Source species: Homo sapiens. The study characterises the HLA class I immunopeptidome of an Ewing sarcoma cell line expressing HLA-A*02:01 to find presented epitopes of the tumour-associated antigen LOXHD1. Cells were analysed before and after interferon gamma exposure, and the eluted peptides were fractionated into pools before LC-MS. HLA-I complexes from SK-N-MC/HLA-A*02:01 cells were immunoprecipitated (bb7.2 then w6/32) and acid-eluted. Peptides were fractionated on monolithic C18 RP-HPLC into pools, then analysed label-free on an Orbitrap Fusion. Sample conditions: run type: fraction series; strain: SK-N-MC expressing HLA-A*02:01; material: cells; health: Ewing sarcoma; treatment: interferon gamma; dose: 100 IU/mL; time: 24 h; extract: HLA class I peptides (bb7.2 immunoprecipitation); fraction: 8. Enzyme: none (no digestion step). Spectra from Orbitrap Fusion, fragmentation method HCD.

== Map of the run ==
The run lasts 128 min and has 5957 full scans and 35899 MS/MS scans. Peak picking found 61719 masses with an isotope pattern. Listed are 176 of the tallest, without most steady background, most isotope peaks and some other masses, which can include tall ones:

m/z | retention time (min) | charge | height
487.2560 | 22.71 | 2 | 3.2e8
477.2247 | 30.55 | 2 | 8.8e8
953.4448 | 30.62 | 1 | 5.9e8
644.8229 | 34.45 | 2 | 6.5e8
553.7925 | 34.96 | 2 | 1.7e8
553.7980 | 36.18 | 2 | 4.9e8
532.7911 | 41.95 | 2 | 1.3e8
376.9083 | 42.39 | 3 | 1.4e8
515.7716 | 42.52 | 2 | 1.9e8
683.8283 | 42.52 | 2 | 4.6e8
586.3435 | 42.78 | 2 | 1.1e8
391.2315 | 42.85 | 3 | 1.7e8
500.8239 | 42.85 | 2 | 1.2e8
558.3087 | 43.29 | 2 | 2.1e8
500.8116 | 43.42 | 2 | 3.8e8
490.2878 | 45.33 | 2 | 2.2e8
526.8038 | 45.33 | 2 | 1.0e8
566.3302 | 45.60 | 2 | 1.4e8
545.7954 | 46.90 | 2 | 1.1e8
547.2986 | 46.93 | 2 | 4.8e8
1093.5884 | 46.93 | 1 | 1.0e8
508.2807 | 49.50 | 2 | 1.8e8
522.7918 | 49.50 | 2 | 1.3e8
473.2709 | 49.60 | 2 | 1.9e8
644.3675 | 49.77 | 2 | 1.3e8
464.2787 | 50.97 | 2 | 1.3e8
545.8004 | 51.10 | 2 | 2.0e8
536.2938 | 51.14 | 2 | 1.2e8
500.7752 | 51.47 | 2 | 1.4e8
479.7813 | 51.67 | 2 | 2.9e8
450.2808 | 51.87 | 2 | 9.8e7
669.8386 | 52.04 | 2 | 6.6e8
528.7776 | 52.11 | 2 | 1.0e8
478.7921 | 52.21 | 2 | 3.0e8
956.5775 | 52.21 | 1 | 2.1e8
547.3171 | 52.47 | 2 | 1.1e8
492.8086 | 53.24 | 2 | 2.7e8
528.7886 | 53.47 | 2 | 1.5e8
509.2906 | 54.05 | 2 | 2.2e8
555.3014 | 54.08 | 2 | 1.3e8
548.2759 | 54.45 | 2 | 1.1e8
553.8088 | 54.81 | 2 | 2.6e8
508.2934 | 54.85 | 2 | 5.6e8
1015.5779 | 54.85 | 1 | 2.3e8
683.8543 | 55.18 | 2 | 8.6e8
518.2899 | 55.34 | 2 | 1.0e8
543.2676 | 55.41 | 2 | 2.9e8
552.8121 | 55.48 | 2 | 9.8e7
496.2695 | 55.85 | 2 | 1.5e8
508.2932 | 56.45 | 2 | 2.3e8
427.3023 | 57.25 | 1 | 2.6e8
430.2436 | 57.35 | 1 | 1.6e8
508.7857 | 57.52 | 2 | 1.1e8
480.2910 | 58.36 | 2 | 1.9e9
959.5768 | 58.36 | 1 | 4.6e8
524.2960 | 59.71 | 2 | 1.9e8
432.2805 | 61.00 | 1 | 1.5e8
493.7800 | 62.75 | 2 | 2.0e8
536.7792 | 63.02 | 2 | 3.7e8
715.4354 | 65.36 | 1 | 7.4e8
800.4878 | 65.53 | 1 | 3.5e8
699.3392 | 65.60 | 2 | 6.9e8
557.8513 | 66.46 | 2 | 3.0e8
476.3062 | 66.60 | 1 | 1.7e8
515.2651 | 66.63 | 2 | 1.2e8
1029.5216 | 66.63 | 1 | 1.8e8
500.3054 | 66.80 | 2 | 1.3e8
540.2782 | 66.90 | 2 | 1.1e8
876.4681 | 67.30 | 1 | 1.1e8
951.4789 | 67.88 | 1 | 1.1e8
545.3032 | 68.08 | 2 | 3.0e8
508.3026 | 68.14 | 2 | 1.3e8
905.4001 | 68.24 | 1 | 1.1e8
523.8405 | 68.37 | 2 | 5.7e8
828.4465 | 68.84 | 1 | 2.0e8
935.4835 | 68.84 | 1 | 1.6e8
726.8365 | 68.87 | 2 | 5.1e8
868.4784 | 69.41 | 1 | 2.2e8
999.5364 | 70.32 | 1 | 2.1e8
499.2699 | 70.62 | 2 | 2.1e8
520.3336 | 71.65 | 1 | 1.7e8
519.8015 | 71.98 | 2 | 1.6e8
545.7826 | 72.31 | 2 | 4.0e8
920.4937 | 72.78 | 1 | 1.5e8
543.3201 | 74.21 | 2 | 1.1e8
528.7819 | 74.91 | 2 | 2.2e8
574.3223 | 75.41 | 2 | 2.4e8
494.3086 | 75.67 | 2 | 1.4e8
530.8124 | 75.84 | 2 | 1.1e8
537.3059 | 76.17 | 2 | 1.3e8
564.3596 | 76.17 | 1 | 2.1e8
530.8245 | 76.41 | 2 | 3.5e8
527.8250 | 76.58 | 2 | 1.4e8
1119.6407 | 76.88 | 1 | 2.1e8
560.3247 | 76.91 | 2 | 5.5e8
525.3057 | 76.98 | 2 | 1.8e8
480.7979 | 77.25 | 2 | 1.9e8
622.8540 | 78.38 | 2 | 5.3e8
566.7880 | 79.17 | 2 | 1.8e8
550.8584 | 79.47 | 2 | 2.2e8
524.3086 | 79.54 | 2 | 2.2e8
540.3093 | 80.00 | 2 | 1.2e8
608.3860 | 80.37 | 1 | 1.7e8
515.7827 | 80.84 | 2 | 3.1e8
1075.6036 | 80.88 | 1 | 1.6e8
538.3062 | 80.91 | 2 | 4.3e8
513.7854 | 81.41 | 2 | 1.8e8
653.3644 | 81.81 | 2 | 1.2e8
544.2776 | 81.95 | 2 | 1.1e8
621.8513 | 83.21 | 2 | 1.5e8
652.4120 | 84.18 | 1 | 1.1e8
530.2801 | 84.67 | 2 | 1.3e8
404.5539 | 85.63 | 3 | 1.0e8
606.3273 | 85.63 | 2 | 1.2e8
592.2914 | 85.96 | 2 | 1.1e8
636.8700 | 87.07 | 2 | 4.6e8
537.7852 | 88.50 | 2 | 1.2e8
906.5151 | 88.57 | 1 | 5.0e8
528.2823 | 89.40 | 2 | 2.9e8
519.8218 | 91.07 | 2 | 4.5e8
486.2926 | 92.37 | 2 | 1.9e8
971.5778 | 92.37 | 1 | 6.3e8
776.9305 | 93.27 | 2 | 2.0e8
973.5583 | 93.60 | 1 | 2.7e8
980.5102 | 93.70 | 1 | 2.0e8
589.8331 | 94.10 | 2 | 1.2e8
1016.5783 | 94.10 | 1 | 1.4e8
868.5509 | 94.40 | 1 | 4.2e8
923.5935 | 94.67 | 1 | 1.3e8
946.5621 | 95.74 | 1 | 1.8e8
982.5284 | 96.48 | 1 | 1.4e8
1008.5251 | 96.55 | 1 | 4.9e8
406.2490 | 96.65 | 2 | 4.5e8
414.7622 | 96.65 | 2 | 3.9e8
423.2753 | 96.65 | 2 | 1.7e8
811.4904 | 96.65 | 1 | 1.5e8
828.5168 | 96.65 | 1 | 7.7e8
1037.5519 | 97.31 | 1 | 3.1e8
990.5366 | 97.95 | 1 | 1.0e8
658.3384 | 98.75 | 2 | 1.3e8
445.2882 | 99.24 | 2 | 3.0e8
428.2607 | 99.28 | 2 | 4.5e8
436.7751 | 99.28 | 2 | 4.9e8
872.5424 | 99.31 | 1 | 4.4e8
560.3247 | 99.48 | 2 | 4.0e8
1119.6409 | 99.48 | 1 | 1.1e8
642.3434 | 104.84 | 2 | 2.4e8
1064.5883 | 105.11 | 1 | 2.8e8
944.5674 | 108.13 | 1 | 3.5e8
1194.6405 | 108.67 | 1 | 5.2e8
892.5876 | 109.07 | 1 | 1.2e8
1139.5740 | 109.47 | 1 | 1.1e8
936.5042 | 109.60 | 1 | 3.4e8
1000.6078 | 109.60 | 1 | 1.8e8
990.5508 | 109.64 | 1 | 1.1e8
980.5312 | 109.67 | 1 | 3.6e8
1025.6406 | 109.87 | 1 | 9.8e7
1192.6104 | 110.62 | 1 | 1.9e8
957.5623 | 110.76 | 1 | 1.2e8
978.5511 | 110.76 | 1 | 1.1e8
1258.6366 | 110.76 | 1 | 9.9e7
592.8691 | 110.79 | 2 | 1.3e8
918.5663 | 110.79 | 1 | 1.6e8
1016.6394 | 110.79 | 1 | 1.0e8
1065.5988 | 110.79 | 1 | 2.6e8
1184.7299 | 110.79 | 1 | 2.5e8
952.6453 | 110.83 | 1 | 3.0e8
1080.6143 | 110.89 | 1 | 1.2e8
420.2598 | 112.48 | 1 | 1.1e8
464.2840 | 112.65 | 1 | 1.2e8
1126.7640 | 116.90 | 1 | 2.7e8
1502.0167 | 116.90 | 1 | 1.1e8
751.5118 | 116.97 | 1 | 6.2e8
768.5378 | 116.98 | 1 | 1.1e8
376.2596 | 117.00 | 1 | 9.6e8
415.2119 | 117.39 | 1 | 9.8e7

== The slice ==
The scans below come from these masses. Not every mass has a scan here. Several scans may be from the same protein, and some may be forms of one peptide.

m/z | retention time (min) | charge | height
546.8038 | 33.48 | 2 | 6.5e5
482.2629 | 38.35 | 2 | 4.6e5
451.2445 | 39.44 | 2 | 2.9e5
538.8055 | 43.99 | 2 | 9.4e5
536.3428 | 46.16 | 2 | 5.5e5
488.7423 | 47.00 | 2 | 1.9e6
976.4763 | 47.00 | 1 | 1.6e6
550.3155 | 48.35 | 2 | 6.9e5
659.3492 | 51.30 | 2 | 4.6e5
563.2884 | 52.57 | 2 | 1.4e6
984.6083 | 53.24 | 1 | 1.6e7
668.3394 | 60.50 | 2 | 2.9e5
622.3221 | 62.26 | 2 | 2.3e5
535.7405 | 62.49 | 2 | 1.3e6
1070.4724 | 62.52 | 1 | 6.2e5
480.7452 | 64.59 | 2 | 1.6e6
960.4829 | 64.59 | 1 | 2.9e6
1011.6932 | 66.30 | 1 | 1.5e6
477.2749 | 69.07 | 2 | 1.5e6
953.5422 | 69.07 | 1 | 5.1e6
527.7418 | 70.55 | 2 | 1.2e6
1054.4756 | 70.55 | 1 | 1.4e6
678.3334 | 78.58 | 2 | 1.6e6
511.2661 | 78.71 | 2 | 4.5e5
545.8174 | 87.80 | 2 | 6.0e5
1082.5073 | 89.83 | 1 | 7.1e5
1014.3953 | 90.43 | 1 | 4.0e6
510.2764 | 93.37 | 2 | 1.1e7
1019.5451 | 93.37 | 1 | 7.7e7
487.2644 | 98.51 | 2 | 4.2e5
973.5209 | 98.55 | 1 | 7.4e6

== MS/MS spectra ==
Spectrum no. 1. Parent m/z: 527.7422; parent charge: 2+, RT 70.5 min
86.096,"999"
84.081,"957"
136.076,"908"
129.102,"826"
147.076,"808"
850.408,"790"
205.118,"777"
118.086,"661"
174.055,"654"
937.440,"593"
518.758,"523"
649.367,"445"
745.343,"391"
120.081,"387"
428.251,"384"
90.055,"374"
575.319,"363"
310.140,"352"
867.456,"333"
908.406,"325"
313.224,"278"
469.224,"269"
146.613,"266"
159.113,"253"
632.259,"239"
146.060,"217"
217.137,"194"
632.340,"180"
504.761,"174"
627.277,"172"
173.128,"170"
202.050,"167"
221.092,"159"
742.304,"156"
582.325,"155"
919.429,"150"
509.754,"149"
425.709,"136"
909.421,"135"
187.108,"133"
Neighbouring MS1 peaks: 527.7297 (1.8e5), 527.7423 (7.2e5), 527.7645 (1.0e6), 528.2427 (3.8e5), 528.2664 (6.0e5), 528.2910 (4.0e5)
Ions assigned:
- 90.055: y1 +A
- 147.076: y2 +G
- 310.140: y3 +Y
- 632.259: b5
- 745.343: b6 +I
- 908.406: b7 +Y
- 217.137: a2
- 86.096: imm. L/I
- 136.076: imm. Y
Sequences that fit:
#1 MLEEEIYGA: 98%

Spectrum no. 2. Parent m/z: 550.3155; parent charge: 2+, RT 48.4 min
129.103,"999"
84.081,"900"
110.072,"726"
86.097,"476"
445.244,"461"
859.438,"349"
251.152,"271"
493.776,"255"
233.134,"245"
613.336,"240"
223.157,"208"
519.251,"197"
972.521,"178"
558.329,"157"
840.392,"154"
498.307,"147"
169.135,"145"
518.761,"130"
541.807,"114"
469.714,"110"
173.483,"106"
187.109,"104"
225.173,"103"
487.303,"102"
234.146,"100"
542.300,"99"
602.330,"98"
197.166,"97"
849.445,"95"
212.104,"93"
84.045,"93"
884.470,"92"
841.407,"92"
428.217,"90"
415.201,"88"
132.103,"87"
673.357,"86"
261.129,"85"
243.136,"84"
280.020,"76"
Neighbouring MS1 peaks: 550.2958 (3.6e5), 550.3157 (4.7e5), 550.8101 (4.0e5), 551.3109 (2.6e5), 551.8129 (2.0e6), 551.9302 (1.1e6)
Ions assigned:
- 132.103: y1 +L
- 487.303: y4 +AQR
- 602.330: y5 +D
- 498.307: b4
- 613.336: b5 +D
- 541.807: precursor-17^2
- 84.045: imm. Q-17
- 86.097: imm. L/I
Sequences that fit:
#1 RLLDDAQRL: 90%
Looks chimeric with: KLWDIPNSK/2 at m/z 550.81, with y2 234.146, y4 445.244, y5 558.329, y6 673.357, y7 859.438, y8 972.521

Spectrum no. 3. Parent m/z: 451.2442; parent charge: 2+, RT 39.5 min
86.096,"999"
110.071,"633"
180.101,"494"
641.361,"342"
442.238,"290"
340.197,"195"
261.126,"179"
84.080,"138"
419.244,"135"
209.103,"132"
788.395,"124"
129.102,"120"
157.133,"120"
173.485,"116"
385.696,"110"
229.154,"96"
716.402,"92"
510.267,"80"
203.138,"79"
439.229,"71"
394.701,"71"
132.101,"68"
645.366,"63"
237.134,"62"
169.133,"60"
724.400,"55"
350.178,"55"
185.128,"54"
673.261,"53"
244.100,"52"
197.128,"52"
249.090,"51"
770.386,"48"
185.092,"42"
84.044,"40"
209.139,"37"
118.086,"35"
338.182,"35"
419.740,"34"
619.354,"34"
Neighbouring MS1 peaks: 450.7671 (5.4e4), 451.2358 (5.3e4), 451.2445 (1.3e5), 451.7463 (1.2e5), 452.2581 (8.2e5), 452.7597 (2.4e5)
Ions assigned:
- 132.101: y1 +I
- 203.138: y2 +A
- 340.197: y3 +H
- 641.361: y6 +TTV
- 788.395: y7 +M[Oxidation]
- 394.701: y7^2
- 261.126: b2 +LM[Oxidation]
- 350.178: b6^2
- 770.386: b7 +A
- 385.696: b7^2
- 185.128: y2-18
- 724.400: y7-64
- 197.128: b2-64
- 419.244: precursor-64^2
- 442.238: precursor-18^2
- 209.103: int(HA)
- 209.139: int(VH-28)
- 237.134: int(VH)
- 249.090: int(M[Oxidation]T)
- 338.182: int(TVH)
- 439.229: int(TTVH)
- 86.096: imm. L/I
- 110.071: imm. H
Sequences that fit:
#1 LM[Oxidation]TTVHAI: 99%

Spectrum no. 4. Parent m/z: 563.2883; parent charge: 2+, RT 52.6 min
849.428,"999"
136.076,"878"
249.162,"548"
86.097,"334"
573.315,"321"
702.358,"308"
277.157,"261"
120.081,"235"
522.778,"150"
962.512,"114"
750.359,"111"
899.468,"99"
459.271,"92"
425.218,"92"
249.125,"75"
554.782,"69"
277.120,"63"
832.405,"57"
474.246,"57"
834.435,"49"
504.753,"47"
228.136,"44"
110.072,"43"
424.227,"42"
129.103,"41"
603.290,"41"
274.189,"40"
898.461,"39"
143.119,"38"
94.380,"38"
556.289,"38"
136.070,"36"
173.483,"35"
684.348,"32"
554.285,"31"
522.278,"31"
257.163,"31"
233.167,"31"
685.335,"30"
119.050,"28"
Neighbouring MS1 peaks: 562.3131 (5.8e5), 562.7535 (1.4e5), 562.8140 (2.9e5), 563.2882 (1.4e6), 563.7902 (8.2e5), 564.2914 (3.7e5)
Ions assigned:
- 274.189: y2 +RV
- 459.271: y4 +GQ
- 573.315: y5 +N
- 702.358: y6 +E
- 849.428: y7 +F
- 425.218: y7^2
- 962.512: y8 +L
- 277.157: b2 +YL
- 424.227: b3 +F
- 504.753: b8^2
- 257.163: y2-17
- 556.289: y5-17
- 684.348: y6-18
- 685.335: y6-17
- 832.405: y7-17
- 249.162: a2
- 554.285: precursor-18^2
- 554.782: precursor-17^2
- 249.125: int(FE-28)
- 277.120: int(FE)
- 86.097: imm. L/I
- 120.081: imm. F
- 136.076: imm. Y
Sequences that fit:
#1 YLFENGQRV: 99%

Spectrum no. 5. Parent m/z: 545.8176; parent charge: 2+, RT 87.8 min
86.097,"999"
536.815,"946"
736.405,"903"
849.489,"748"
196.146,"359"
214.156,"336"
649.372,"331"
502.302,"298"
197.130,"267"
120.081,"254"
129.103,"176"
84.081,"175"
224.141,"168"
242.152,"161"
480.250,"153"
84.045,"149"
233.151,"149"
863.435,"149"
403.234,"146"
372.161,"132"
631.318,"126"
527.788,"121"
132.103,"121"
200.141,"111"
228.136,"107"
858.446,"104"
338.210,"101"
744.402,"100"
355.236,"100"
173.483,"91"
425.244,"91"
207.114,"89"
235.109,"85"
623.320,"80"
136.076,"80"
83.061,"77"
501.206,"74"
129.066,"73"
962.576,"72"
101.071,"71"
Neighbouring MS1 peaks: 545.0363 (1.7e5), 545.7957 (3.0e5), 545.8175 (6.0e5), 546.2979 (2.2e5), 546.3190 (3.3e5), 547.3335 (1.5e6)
Ions assigned:
- 132.103: y1 +L
- 403.234: y3 +RD
- 502.302: y4 +V
- 649.372: y5 +F
- 736.405: y6 +S
- 849.489: y7 +L
- 425.244: y7^2
- 962.576: y8 +L
- 242.152: b2 +QL
- 355.236: b3 +L
- 224.141: b2-18
- 338.210: b3-17
- 101.071: a1
- 214.156: a2
- 536.815: precursor-18^2
- 207.114: int(SF-28)
- 235.109: int(SF)
- 84.045: imm. Q-17
- 86.097: imm. L/I
- 120.081: imm. F
Sequences that fit:
#1 QLLSFVRDL: 99%

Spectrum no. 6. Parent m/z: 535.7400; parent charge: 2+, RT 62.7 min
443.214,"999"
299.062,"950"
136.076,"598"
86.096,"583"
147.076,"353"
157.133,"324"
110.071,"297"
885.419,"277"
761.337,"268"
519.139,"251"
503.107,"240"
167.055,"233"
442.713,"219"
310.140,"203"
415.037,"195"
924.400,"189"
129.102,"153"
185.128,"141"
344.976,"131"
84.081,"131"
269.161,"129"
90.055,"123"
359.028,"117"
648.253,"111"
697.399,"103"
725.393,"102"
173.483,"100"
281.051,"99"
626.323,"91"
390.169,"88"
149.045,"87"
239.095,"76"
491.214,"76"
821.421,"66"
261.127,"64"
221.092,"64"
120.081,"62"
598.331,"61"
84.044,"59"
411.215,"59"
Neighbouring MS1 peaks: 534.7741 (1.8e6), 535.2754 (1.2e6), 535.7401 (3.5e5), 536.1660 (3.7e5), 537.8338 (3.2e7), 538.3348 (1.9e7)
Compared with scan 1, the neutral mass is about 16.00 Da heavier. Recurring here: that scan's y1, y2 and y3. Shifted by that mass: that scan's b5 to 648.253, b6 to 761.337, b7 to 924.400.
Ions assigned:
- 90.055: y1 +A
- 147.076: y2 +G
- 310.140: y3 +Y
- 261.127: b2 +M[Oxidation]L
- 390.169: b3 +E
- 648.253: b5 +EE
- 761.337: b6 +I
- 924.400: b7 +Y
- 84.044: imm. E-18
- 86.096: imm. L/I
- 136.076: imm. Y
Sequences that fit:
#1 M[Oxidation]LEEEIYGA: 99%

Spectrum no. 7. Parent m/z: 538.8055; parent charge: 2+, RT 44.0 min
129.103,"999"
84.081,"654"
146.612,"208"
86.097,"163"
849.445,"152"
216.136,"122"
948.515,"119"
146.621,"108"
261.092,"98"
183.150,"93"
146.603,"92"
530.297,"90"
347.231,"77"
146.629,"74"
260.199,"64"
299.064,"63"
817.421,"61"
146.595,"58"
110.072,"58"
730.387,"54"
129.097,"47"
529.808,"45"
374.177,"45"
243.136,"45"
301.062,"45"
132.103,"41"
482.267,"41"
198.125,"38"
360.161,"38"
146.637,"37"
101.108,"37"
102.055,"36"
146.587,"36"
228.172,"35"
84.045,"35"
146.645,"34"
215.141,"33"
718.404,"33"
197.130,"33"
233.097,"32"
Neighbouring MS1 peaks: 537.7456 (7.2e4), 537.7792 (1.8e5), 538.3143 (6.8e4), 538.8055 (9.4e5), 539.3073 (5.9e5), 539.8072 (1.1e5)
Ions assigned:
- 132.103: y1 +L
- 260.199: y2 +K
- 347.231: y3 +S
- 718.404: y6 +ELE
- 849.445: y7 +M
- 948.515: y8 +V
- 228.172: b2 +KV
- 730.387: b6
- 817.421: b7 +S
- 101.108: a1
- 529.808: precursor-18^2
- 530.297: precursor-17^2
- 360.161: int(VME)
- 374.177: int(MEL)
- 84.045: imm. E-18
- 84.081: imm. K-17
- 86.097: imm. L/I
- 102.055: imm. E
Sequences that fit:
#1 KVMELESKL: 99%

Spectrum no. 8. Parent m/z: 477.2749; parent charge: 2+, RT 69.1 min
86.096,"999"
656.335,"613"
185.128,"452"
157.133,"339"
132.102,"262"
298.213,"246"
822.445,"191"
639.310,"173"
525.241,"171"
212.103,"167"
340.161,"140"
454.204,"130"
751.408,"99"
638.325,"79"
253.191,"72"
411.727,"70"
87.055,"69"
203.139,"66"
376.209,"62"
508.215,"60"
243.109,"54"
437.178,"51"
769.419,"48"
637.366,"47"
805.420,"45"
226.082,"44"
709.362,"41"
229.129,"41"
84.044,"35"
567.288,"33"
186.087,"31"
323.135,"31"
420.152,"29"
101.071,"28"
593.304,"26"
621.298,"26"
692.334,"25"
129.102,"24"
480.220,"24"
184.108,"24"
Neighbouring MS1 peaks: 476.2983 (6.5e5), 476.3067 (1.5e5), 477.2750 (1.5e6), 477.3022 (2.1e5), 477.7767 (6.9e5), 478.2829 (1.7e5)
Ions assigned:
- 132.102: y1 +L
- 203.139: y2 +A
- 656.335: y6
- 769.419: y7 +I
- 185.128: b2 +AL
- 298.213: b3 +I
- 637.366: b6 +PNQ
- 751.408: b7 +N
- 822.445: b8 +A
- 639.310: y6-17
- 805.420: b8-17
- 157.133: a2
- 184.108: int(PN-28)
- 186.087: int(NA)
- 212.103: int(PN)
- 243.109: int(NQ)
- 340.161: int(PNQ)
- 454.204: int(PNQN)
- 525.241: int(PNQNA)
- 84.044: imm. Q-17
- 86.096: imm. L/I
- 87.055: imm. N
- 101.071: imm. Q
Sequences that fit:
#1 ALIPNQNAL: 99%

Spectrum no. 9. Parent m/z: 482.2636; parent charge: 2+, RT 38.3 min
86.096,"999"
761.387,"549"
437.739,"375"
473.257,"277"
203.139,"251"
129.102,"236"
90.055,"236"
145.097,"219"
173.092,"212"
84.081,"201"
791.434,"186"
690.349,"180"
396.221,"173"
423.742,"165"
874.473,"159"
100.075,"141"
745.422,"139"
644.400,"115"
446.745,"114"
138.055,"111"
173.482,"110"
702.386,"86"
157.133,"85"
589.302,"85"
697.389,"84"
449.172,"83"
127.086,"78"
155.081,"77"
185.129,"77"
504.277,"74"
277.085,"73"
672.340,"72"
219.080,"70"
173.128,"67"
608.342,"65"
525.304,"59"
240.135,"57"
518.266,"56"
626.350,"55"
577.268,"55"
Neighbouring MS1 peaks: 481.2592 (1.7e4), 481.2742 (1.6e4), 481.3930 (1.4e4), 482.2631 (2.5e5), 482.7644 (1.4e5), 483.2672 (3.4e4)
Ions assigned:
- 90.055: y1 +A
- 203.139: y2 +L
- 644.400: y6
- 791.434: y7 +M[Oxidation]
- 396.221: y7^2
- 446.745: y8^2 +T
- 173.092: b2 +AT
- 449.172: b4 +M[Oxidation]E
- 577.268: b5 +K
- 690.349: b6 +L
- 761.387: b7 +A
- 874.473: b8 +L
- 437.739: b8^2
- 185.129: y2-18
- 155.081: b2-18
- 626.350: b6-64
- 672.340: b6-18
- 697.389: b7-64
- 145.097: a2
- 473.257: precursor-18^2
- 277.085: int(M[Oxidation]E)
- 518.266: int(M[Oxidation]EKL)
- 84.081: imm. K-17
- 86.096: imm. L/I
Sequences that fit:
#1 ATM[Oxidation]EKLALA: 99%

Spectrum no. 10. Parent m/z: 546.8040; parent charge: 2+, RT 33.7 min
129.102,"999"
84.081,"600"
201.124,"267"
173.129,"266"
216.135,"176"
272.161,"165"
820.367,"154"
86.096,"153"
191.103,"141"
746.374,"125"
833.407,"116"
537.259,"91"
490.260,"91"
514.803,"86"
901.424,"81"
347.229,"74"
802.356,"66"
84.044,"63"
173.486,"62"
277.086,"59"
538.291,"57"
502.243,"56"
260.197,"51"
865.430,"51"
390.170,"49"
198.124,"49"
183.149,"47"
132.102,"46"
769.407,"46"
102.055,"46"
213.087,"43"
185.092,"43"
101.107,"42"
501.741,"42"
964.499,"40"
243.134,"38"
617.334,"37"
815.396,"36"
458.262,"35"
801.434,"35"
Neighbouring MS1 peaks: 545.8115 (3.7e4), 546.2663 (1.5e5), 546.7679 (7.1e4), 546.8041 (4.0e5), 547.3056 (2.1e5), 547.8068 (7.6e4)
Against scan 7, this peptide measures about 16.00 Da heavier. Recurring here: that scan's y1, y2 and y3. Moved by the same mass: scan 7's b6 to 746.374, b7 to 833.407, y7 to 865.430, y8 to 964.499.
Ions assigned:
- 132.102: y1 +L
- 260.197: y2 +K
- 347.229: y3 +S
- 865.430: y7
- 964.499: y8 +V
- 617.334: b5
- 746.374: b6 +E
- 833.407: b7 +S
- 458.262: y4-18
- 801.434: y7-64
- 769.407: b7-64
- 815.396: b7-18
- 101.107: a1
- 514.803: precursor-64^2
- 538.291: precursor-17^2
- 84.044: imm. E-18
- 84.081: imm. K-17
- 86.096: imm. L/I
- 102.055: imm. E
Sequences that fit:
#1 KVM[Oxidation]ELESKL: 99%

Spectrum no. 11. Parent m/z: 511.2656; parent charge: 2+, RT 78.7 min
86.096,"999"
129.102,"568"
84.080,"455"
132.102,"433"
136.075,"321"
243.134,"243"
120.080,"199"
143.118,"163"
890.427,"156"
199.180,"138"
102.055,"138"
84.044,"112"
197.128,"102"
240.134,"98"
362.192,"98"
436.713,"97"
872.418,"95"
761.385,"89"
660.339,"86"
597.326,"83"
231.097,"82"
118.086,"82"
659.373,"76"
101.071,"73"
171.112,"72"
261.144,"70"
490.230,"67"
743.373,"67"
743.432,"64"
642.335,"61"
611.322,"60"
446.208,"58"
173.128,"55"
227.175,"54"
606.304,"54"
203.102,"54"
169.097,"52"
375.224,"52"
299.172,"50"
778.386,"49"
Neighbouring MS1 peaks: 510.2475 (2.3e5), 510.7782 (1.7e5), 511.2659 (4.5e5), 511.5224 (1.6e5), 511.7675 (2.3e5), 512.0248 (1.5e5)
Ions assigned:
- 132.102: y1 +L
- 261.144: y2 +E
- 362.192: y3 +T
- 171.112: b2 +GL
- 299.172: b3 +Q
- 446.208: b4 +M[Oxidation]
- 660.339: b6 +TL
- 761.385: b7 +T
- 890.427: b8 +E
- 243.134: y2-18
- 743.373: b7-18
- 872.418: b8-18
- 143.118: a2
- 203.102: int(TE-28)
- 231.097: int(TE)
- 490.230: int(LQM[Oxidation]T)
- 84.044: imm. E-18
- 86.096: imm. L/I
- 101.071: imm. Q
- 102.055: imm. E
Sequences that fit:
#1 GLQM[Oxidation]TLTEL: 99%

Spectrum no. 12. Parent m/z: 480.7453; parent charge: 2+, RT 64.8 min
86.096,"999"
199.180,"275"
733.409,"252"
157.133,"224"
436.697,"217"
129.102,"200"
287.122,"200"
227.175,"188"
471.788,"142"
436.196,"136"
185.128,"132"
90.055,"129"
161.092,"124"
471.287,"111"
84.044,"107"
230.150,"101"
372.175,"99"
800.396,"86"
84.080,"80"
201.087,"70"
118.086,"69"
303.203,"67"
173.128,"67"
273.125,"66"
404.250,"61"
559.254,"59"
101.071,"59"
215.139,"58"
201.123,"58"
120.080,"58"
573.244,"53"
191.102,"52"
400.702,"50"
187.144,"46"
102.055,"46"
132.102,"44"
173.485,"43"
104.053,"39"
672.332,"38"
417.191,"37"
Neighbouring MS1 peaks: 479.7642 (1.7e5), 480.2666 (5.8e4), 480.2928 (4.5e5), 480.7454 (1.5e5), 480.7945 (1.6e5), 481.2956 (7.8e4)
Ions assigned:
- 90.055: y1 +A
- 161.092: y2 +A
- 185.128: b2 +AL
- 559.254: b5 +MNE
- 672.332: b6 +I
- 800.396: b7 +Q
- 157.133: a2
- 84.044: imm. E-18
- 86.096: imm. L/I
- 101.071: imm. Q
- 102.055: imm. E
- 104.053: imm. M
Sequences that fit:
#1 ALMNEIQAA: 98%

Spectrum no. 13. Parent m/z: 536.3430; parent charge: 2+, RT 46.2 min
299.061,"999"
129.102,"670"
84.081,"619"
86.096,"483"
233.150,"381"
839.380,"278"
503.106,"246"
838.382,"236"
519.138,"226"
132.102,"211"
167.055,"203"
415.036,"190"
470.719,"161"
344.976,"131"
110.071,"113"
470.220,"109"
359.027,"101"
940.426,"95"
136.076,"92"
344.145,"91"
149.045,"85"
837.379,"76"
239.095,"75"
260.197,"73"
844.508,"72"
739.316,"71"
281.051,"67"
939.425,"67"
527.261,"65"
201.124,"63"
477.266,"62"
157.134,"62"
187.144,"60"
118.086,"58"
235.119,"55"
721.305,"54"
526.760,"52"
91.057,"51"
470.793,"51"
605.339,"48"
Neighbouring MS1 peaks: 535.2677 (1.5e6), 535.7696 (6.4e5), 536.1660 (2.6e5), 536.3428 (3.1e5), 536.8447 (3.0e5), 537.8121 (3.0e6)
Ions assigned:
- 132.102: y1 +L
- 260.197: y2 +K
- 470.793: b8^2
- 84.081: imm. K-17
- 86.096: imm. L/I
Sequences that fit:
#1 KLVELTQKL: 55%
#2 none of these: 45%

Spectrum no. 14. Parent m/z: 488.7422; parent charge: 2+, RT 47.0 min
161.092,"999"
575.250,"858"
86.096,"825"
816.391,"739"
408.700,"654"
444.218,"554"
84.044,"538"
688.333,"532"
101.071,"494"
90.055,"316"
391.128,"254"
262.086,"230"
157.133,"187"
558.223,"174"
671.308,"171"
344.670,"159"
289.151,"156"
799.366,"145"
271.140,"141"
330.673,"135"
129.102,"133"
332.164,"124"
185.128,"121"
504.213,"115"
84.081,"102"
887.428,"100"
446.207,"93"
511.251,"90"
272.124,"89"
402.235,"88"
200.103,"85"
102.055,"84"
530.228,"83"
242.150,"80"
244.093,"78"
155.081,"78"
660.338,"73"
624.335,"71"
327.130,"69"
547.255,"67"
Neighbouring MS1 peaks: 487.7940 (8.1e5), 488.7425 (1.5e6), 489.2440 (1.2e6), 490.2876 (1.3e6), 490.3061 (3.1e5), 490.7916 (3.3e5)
Against scan 12, the neutral mass is about 15.99 Da heavier. Recurring here: scan 12's b2, y1 and y2. Shifted by that mass: that scan's b5 to 575.250, b6 to 688.333, b7 to 816.391.
Ions assigned:
- 90.055: y1 +A
- 161.092: y2 +A
- 289.151: y3 +Q
- 402.235: y4 +I
- 185.128: b2 +AL
- 332.164: b3 +M[Oxidation]
- 446.207: b4 +N
- 575.250: b5 +E
- 688.333: b6 +I
- 816.391: b7 +Q
- 887.428: b8 +A
- 271.140: y3-18
- 272.124: y3-17
- 511.251: b5-64
- 558.223: b5-17
- 624.335: b6-64
- 671.308: b6-17
- 799.366: b7-17
- 157.133: a2
- 547.255: a5
- 660.338: a6
- 200.103: int(QA)
- 242.150: int(IQ)
- 244.093: int(NE)
- 262.086: int(M[Oxidation]N)
- 391.128: int(M[Oxidation]NE)
- 504.213: int(LM[Oxidation]NE)
- 84.044: imm. E-18
- 86.096: imm. L/I
- 101.071: imm. Q
- 102.055: imm. E
Sequences that fit:
#1 ALM[Oxidation]NEIQAA: 99%

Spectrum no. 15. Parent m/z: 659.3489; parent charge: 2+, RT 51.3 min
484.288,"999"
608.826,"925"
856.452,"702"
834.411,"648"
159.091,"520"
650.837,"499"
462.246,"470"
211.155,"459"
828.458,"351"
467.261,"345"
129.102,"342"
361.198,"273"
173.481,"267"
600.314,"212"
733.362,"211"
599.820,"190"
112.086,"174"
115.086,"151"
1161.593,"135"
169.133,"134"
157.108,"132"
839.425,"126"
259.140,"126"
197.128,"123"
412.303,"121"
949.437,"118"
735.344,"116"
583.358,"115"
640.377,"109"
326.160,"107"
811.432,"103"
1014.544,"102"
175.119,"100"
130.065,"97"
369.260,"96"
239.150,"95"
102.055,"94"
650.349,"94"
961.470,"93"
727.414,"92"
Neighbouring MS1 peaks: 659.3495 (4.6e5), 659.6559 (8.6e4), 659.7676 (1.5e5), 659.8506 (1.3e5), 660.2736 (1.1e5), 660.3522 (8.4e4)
Ions assigned:
- 462.246: y3 +WRT
- 735.344: y6 +GSE
- 834.411: y7 +V
- 949.437: y8 +D
- 1161.593: y10 +VI
- 369.260: b3 +RVI
- 484.288: b4 +D
- 583.358: b5 +V
- 640.377: b6 +G
- 727.414: b7 +S
- 856.452: b8 +E
- 599.820: b10^2 +WR
- 102.055: y1-18
- 259.140: y2-17
- 239.150: b2-17
- 467.261: b4-17
- 839.425: b8-17
- 828.458: a8
- 650.349: precursor-18^2
- 650.837: precursor-17^2
- 112.086: imm. R-17
- 159.091: imm. W
Sequences that fit:
#1 RVIDVGSEWRT: 99%

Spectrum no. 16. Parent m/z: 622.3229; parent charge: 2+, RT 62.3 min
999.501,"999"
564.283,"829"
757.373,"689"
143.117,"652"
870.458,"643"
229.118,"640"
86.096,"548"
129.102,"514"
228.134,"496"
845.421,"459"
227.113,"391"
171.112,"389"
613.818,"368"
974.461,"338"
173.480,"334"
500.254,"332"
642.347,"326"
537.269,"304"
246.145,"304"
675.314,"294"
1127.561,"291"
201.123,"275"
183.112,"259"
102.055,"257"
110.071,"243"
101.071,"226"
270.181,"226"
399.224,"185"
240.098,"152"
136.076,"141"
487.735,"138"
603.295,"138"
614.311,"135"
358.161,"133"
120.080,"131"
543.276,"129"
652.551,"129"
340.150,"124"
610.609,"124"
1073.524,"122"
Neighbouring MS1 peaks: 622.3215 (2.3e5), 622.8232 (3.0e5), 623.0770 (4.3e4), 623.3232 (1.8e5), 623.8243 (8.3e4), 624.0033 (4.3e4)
Ions assigned:
- 227.113: y2 +HA
- 675.314: y6
- 845.421: y8 +GL
- 974.461: y9 +E
- 487.735: y9^2
- 1073.524: y10 +V
- 537.269: y10^2
- 171.112: b2 +GI
- 270.181: b3 +V
- 399.224: b4 +E
- 143.117: a2
- 183.112: int(TV-18)
- 201.123: int(TV)
- 229.118: int(VE)
- 86.096: imm. L/I
- 102.055: imm. E
- 110.071: imm. H
Sequences that fit:
#1 GIVEGLM[Oxidation]TTVHA: 90%
Looks chimeric with: KLADDVDLEQV/2 at m/z 622.82, with y2 246.145, b5 543.276, y5 603.295, b6 642.347, b7 757.373, b8 870.458, b9 999.501, b10 1127.561

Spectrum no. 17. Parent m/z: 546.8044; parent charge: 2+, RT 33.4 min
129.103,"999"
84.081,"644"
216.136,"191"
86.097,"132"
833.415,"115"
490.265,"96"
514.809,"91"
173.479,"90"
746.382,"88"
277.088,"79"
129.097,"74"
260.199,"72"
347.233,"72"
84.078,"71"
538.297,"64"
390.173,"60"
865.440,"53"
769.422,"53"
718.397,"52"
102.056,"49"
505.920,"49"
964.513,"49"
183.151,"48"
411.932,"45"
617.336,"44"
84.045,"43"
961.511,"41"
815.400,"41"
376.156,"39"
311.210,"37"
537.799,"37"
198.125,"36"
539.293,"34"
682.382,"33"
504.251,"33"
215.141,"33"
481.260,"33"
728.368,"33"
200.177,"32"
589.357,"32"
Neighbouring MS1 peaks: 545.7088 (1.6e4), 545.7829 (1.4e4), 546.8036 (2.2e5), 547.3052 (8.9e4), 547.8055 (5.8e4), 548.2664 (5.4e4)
The same precursor as scan 10 and at about the same time. Recurring here: that scan's b5, b6, b7, y2, y3, y7 and y8.
Ions assigned:
- 260.199: y2 +KL
- 347.233: y3 +S
- 589.357: y5 +LE
- 718.397: y6 +E
- 865.440: y7 +M[Oxidation]
- 964.513: y8 +V
- 504.251: b4
- 617.336: b5 +L
- 746.382: b6 +E
- 833.415: b7 +S
- 961.511: b8 +K
- 481.260: b8^2
- 311.210: b3-64
- 682.382: b6-64
- 728.368: b6-18
- 769.422: b7-64
- 815.400: b7-18
- 200.177: a2
- 514.809: precursor-64^2
- 537.799: precursor-18^2
- 538.297: precursor-17^2
- 376.156: int(VM[Oxidation]E)
- 390.173: int(M[Oxidation]EL)
- 84.045: imm. E-18
- 84.081: imm. K-17
- 86.097: imm. L/I
- 102.056: imm. E
Sequences that fit:
#1 KVM[Oxidation]ELESKL: 99%

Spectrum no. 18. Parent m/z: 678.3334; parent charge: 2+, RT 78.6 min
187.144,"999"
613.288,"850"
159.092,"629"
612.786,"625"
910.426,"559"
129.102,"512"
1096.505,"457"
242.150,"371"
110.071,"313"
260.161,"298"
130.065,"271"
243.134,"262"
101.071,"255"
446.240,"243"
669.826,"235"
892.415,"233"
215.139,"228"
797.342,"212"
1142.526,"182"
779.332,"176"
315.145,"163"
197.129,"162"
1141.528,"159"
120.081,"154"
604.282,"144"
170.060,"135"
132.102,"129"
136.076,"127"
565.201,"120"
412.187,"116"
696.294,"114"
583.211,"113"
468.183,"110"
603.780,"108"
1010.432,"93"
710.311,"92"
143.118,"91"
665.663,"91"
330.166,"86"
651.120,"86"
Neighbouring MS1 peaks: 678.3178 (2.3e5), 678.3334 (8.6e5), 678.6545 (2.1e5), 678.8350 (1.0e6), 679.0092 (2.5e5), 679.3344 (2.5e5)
Ions assigned:
- 132.102: y1 +L
- 260.161: y2 +Q
- 446.240: y3 +W
- 1141.528: y9
- 215.139: b2 +TL
- 330.166: b3 +D
- 710.311: b6 +ENH
- 797.342: b7 +S
- 910.426: b8 +I
- 1096.505: b9 +W
- 612.786: b10^2 +Q
- 242.150: y2-18
- 243.134: y2-17
- 197.129: b2-18
- 779.332: b7-18
- 892.415: b8-18
- 603.780: b10-18^2
- 187.144: a2
- 669.826: precursor-17^2
- 315.145: int(WQ)
- 468.183: int(ENHS)
- 101.071: imm. Q
- 110.071: imm. H
- 159.092: imm. W
- 604.282: b10-18^2 iso1
- 613.288: b10^2 iso1
- 1142.526: y9 iso1
Sequences that fit:
#1 TLDENHSIWQL: 99%

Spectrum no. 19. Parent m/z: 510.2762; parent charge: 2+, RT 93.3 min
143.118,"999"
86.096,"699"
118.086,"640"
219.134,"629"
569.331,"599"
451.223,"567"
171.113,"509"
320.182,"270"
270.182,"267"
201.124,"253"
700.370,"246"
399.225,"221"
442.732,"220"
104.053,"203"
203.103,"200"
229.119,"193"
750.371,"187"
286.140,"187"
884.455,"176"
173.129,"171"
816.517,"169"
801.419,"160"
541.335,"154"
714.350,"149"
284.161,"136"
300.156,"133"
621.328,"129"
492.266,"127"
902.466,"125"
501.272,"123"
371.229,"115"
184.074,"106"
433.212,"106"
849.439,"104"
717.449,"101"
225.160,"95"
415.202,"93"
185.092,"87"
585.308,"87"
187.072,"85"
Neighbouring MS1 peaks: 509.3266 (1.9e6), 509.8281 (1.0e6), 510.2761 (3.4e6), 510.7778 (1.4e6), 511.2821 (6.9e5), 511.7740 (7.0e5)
Relative to scan 16, this peptide measures about 224.09 Da lighter. Recurring here: scan 16's b2, b3 and b4. Shifted by that mass: that scan's y6 to 451.223 (y4 here), y8 to 621.328 (y6 here), y9 to 750.371 (y7 here), y10 to 849.439 (y8 here).
Ions assigned:
- 118.086: y1 +V
- 219.134: y2 +T
- 320.182: y3 +T
- 451.223: y4 +M
- 621.328: y6 +GL
- 750.371: y7 +E
- 849.439: y8 +V
- 171.113: b2 +GI
- 270.182: b3 +V
- 399.225: b4 +E
- 569.331: b6 +GL
- 700.370: b7 +M
- 801.419: b8 +T
- 902.466: b9 +T
- 201.124: y2-18
- 433.212: y4-18
- 884.455: b9-18
- 143.118: a2
- 371.229: a4
- 541.335: a6
- 501.272: precursor-18^2
- 185.092: int(TT-18)
- 187.072: int(EG)
- 203.103: int(TT)
- 229.119: int(VE)
- 286.140: int(VEG)
- 300.156: int(EGL)
- 86.096: imm. L/I
- 104.053: imm. M
Sequences that fit:
#1 GIVEGLMTTV: 99%

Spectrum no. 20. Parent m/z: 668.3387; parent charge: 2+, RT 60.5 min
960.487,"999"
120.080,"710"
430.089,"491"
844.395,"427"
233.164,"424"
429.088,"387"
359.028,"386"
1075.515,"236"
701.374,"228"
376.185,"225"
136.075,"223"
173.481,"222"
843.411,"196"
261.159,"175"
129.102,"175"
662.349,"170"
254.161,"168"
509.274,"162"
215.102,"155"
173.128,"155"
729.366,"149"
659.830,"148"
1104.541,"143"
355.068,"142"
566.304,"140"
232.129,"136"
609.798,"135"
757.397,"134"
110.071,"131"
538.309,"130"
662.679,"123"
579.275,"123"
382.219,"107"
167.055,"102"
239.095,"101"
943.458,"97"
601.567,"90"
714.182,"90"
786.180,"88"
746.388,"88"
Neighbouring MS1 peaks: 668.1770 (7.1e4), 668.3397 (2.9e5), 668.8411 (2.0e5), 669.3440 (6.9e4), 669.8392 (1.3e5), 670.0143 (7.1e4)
Ions assigned:
- 232.129: y2 +NV
- 579.275: y5 +PSY
- 960.487: y8 +PRQ
- 1075.515: y9 +D
- 261.159: b2 +FL
- 376.185: b3 +D
- 757.397: b6 +PRQ
- 1104.541: b9 +PSY
- 609.798: b10^2 +N
- 215.102: y2-17
- 943.458: y8-17
- 233.164: a2
- 659.830: precursor-17^2
- 254.161: int(PR)
- 382.219: int(PRQ)
- 566.304: int(PRQPS)
- 729.366: int(PRQPSY)
- 120.080: imm. F
- 136.075: imm. Y
Sequences that fit:
#1 FLDPRQPSYNV: 99%

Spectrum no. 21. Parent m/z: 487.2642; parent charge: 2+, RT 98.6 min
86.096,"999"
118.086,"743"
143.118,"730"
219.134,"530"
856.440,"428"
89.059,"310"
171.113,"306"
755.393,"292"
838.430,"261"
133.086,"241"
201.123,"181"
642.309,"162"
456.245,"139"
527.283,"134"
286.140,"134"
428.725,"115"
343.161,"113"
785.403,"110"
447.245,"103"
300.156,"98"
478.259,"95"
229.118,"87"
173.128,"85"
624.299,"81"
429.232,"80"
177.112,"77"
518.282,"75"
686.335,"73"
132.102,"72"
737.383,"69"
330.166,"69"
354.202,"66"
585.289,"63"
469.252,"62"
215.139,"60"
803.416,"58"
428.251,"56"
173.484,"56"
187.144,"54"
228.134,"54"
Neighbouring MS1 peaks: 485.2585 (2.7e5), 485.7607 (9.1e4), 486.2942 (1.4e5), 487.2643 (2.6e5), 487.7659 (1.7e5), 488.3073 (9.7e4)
Ions assigned:
- 118.086: y1 +V
- 219.134: y2 +T
- 447.245: y4 +DL
- 518.282: y5 +A
- 803.416: y8 +GDL
- 171.113: b2 +GL
- 228.134: b3 +G
- 343.161: b4 +D
- 456.245: b5 +L
- 527.283: b6 +A
- 642.309: b7 +D
- 755.393: b8 +L
- 856.440: b9 +T
- 201.123: y2-18
- 429.232: y4-18
- 785.403: y8-18
- 624.299: b7-18
- 737.383: b8-18
- 838.430: b9-18
- 143.118: a2
- 428.251: a5
- 478.259: precursor-18^2
- 187.144: int(LT-28)
- 215.139: int(LT)
- 229.118: int(DL)
- 286.140: int(LGD)
- 300.156: int(DLA)
- 330.166: int(DLT)
- 86.096: imm. L/I
Sequences that fit:
#1 GLGDLADLTV: 99%

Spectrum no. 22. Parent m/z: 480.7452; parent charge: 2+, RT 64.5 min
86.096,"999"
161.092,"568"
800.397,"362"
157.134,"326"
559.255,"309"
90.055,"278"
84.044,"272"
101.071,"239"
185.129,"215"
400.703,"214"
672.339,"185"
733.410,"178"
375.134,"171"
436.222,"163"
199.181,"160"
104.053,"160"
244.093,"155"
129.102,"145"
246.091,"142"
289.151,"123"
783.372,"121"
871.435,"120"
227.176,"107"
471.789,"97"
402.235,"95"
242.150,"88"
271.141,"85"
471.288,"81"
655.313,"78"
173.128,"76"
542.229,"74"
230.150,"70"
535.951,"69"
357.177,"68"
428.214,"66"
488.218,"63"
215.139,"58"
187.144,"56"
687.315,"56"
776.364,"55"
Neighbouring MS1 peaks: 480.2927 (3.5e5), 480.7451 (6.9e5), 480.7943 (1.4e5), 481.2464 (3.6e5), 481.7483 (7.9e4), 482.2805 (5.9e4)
Same precursor as scan 12 and at about the same time. The peaks in common include scan 12's b2, b5, b6, b7, y1 and y2.
Ions assigned:
- 90.055: y1 +A
- 161.092: y2 +A
- 289.151: y3 +Q
- 402.235: y4 +I
- 776.364: y7 +MNE
- 185.129: b2 +AL
- 559.255: b5 +MNE
- 672.339: b6 +I
- 800.397: b7 +Q
- 871.435: b8 +A
- 271.141: y3-18
- 542.229: b5-17
- 655.313: b6-17
- 783.372: b7-17
- 157.134: a2
- 242.150: int(IQ)
- 244.093: int(NE)
- 246.091: int(MN)
- 357.177: int(NEI)
- 375.134: int(MNE)
- 488.218: int(LMNE)
- 84.044: imm. E-18
- 86.096: imm. L/I
- 101.071: imm. Q
- 104.053: imm. M
Sequences that fit:
#1 ALMNEIQAA: 99%

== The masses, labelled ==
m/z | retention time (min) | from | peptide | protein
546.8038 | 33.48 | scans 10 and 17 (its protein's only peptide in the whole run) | KVM[Oxidation]ELESKL | PAFAH1B1 (rests on one peptide)
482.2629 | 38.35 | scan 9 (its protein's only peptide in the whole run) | ATM[Oxidation]EKLALA | PLEKHM2 (rests on one peptide)
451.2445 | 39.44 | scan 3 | LM[Oxidation]TTVHAI | GAPDH
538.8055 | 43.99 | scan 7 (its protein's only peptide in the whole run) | KVMELESKL | PAFAH1B1 (rests on one peptide)
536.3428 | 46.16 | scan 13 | KLVELTQKL (uncertain) | -
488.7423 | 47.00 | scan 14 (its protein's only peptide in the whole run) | ALM[Oxidation]NEIQAA | RABGAP1L (rests on one peptide)
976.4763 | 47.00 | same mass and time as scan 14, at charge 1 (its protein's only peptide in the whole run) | ALM[Oxidation]NEIQAA | RABGAP1L (rests on one peptide)
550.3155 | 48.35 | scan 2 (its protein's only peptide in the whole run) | RLLDDAQRL | ZNF419 (or a close relative) (rests on one peptide)
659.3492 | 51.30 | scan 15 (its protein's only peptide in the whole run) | RVIDVGSEWRT | GTF2B (rests on one peptide)
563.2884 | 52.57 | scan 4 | YLFENGQRV | CLEC11A
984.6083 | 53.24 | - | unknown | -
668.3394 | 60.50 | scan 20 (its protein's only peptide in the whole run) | FLDPRQPSYNV | DCAF12 (rests on one peptide)
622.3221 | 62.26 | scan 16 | GIVEGLM[Oxidation]TTVHA | GAPDH
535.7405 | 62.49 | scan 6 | M[Oxidation]LEEEIYGA | KAT2A
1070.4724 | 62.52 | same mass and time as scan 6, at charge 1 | M[Oxidation]LEEEIYGA | KAT2A
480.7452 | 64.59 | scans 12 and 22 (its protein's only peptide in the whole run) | ALMNEIQAA | RABGAP1L (rests on one peptide)
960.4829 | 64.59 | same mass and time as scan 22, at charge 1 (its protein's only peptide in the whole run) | ALMNEIQAA | RABGAP1L (rests on one peptide)
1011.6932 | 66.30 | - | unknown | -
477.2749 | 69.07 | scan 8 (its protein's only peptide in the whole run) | ALIPNQNAL | CENPQ (rests on one peptide)
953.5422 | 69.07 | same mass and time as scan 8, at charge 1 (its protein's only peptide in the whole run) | ALIPNQNAL | CENPQ (rests on one peptide)
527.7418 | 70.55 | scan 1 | MLEEEIYGA | KAT2A
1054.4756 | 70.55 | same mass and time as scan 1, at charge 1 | MLEEEIYGA | KAT2A
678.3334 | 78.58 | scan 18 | TLDENHSIWQL | KDM5C (or a close relative)
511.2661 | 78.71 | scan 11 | GLQM[Oxidation]TLTEL | KDM5C
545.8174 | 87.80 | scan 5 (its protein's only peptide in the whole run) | QLLSFVRDL | TFRC (rests on one peptide)
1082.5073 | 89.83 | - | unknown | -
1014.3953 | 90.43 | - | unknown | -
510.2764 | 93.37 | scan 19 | GIVEGLMTTV | GAPDH (or a close relative)
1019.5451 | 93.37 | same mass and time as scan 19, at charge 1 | GIVEGLMTTV | GAPDH (or a close relative)
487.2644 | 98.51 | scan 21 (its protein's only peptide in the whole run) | GLGDLADLTV | STRN3 (rests on one peptide)
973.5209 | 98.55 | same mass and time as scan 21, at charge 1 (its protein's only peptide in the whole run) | GLGDLADLTV | STRN3 (rests on one peptide)

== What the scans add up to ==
- Scans 3, 16 and 19: 3 peptides of Glyceraldehyde-3-phosphate dehydrogenase (GAPDH, P04406). These scans cover residues 169-181 of its 335 residues. 1 of the peptides could also come from a close relative.
- Scans 11 and 18: 2 peptides of Lysine-specific demethylase 5C (KDM5C, P41229). These scans cover residues 845-853 and 1412-1422 of its 1560 residues. 1 of the peptides could also come from a close relative.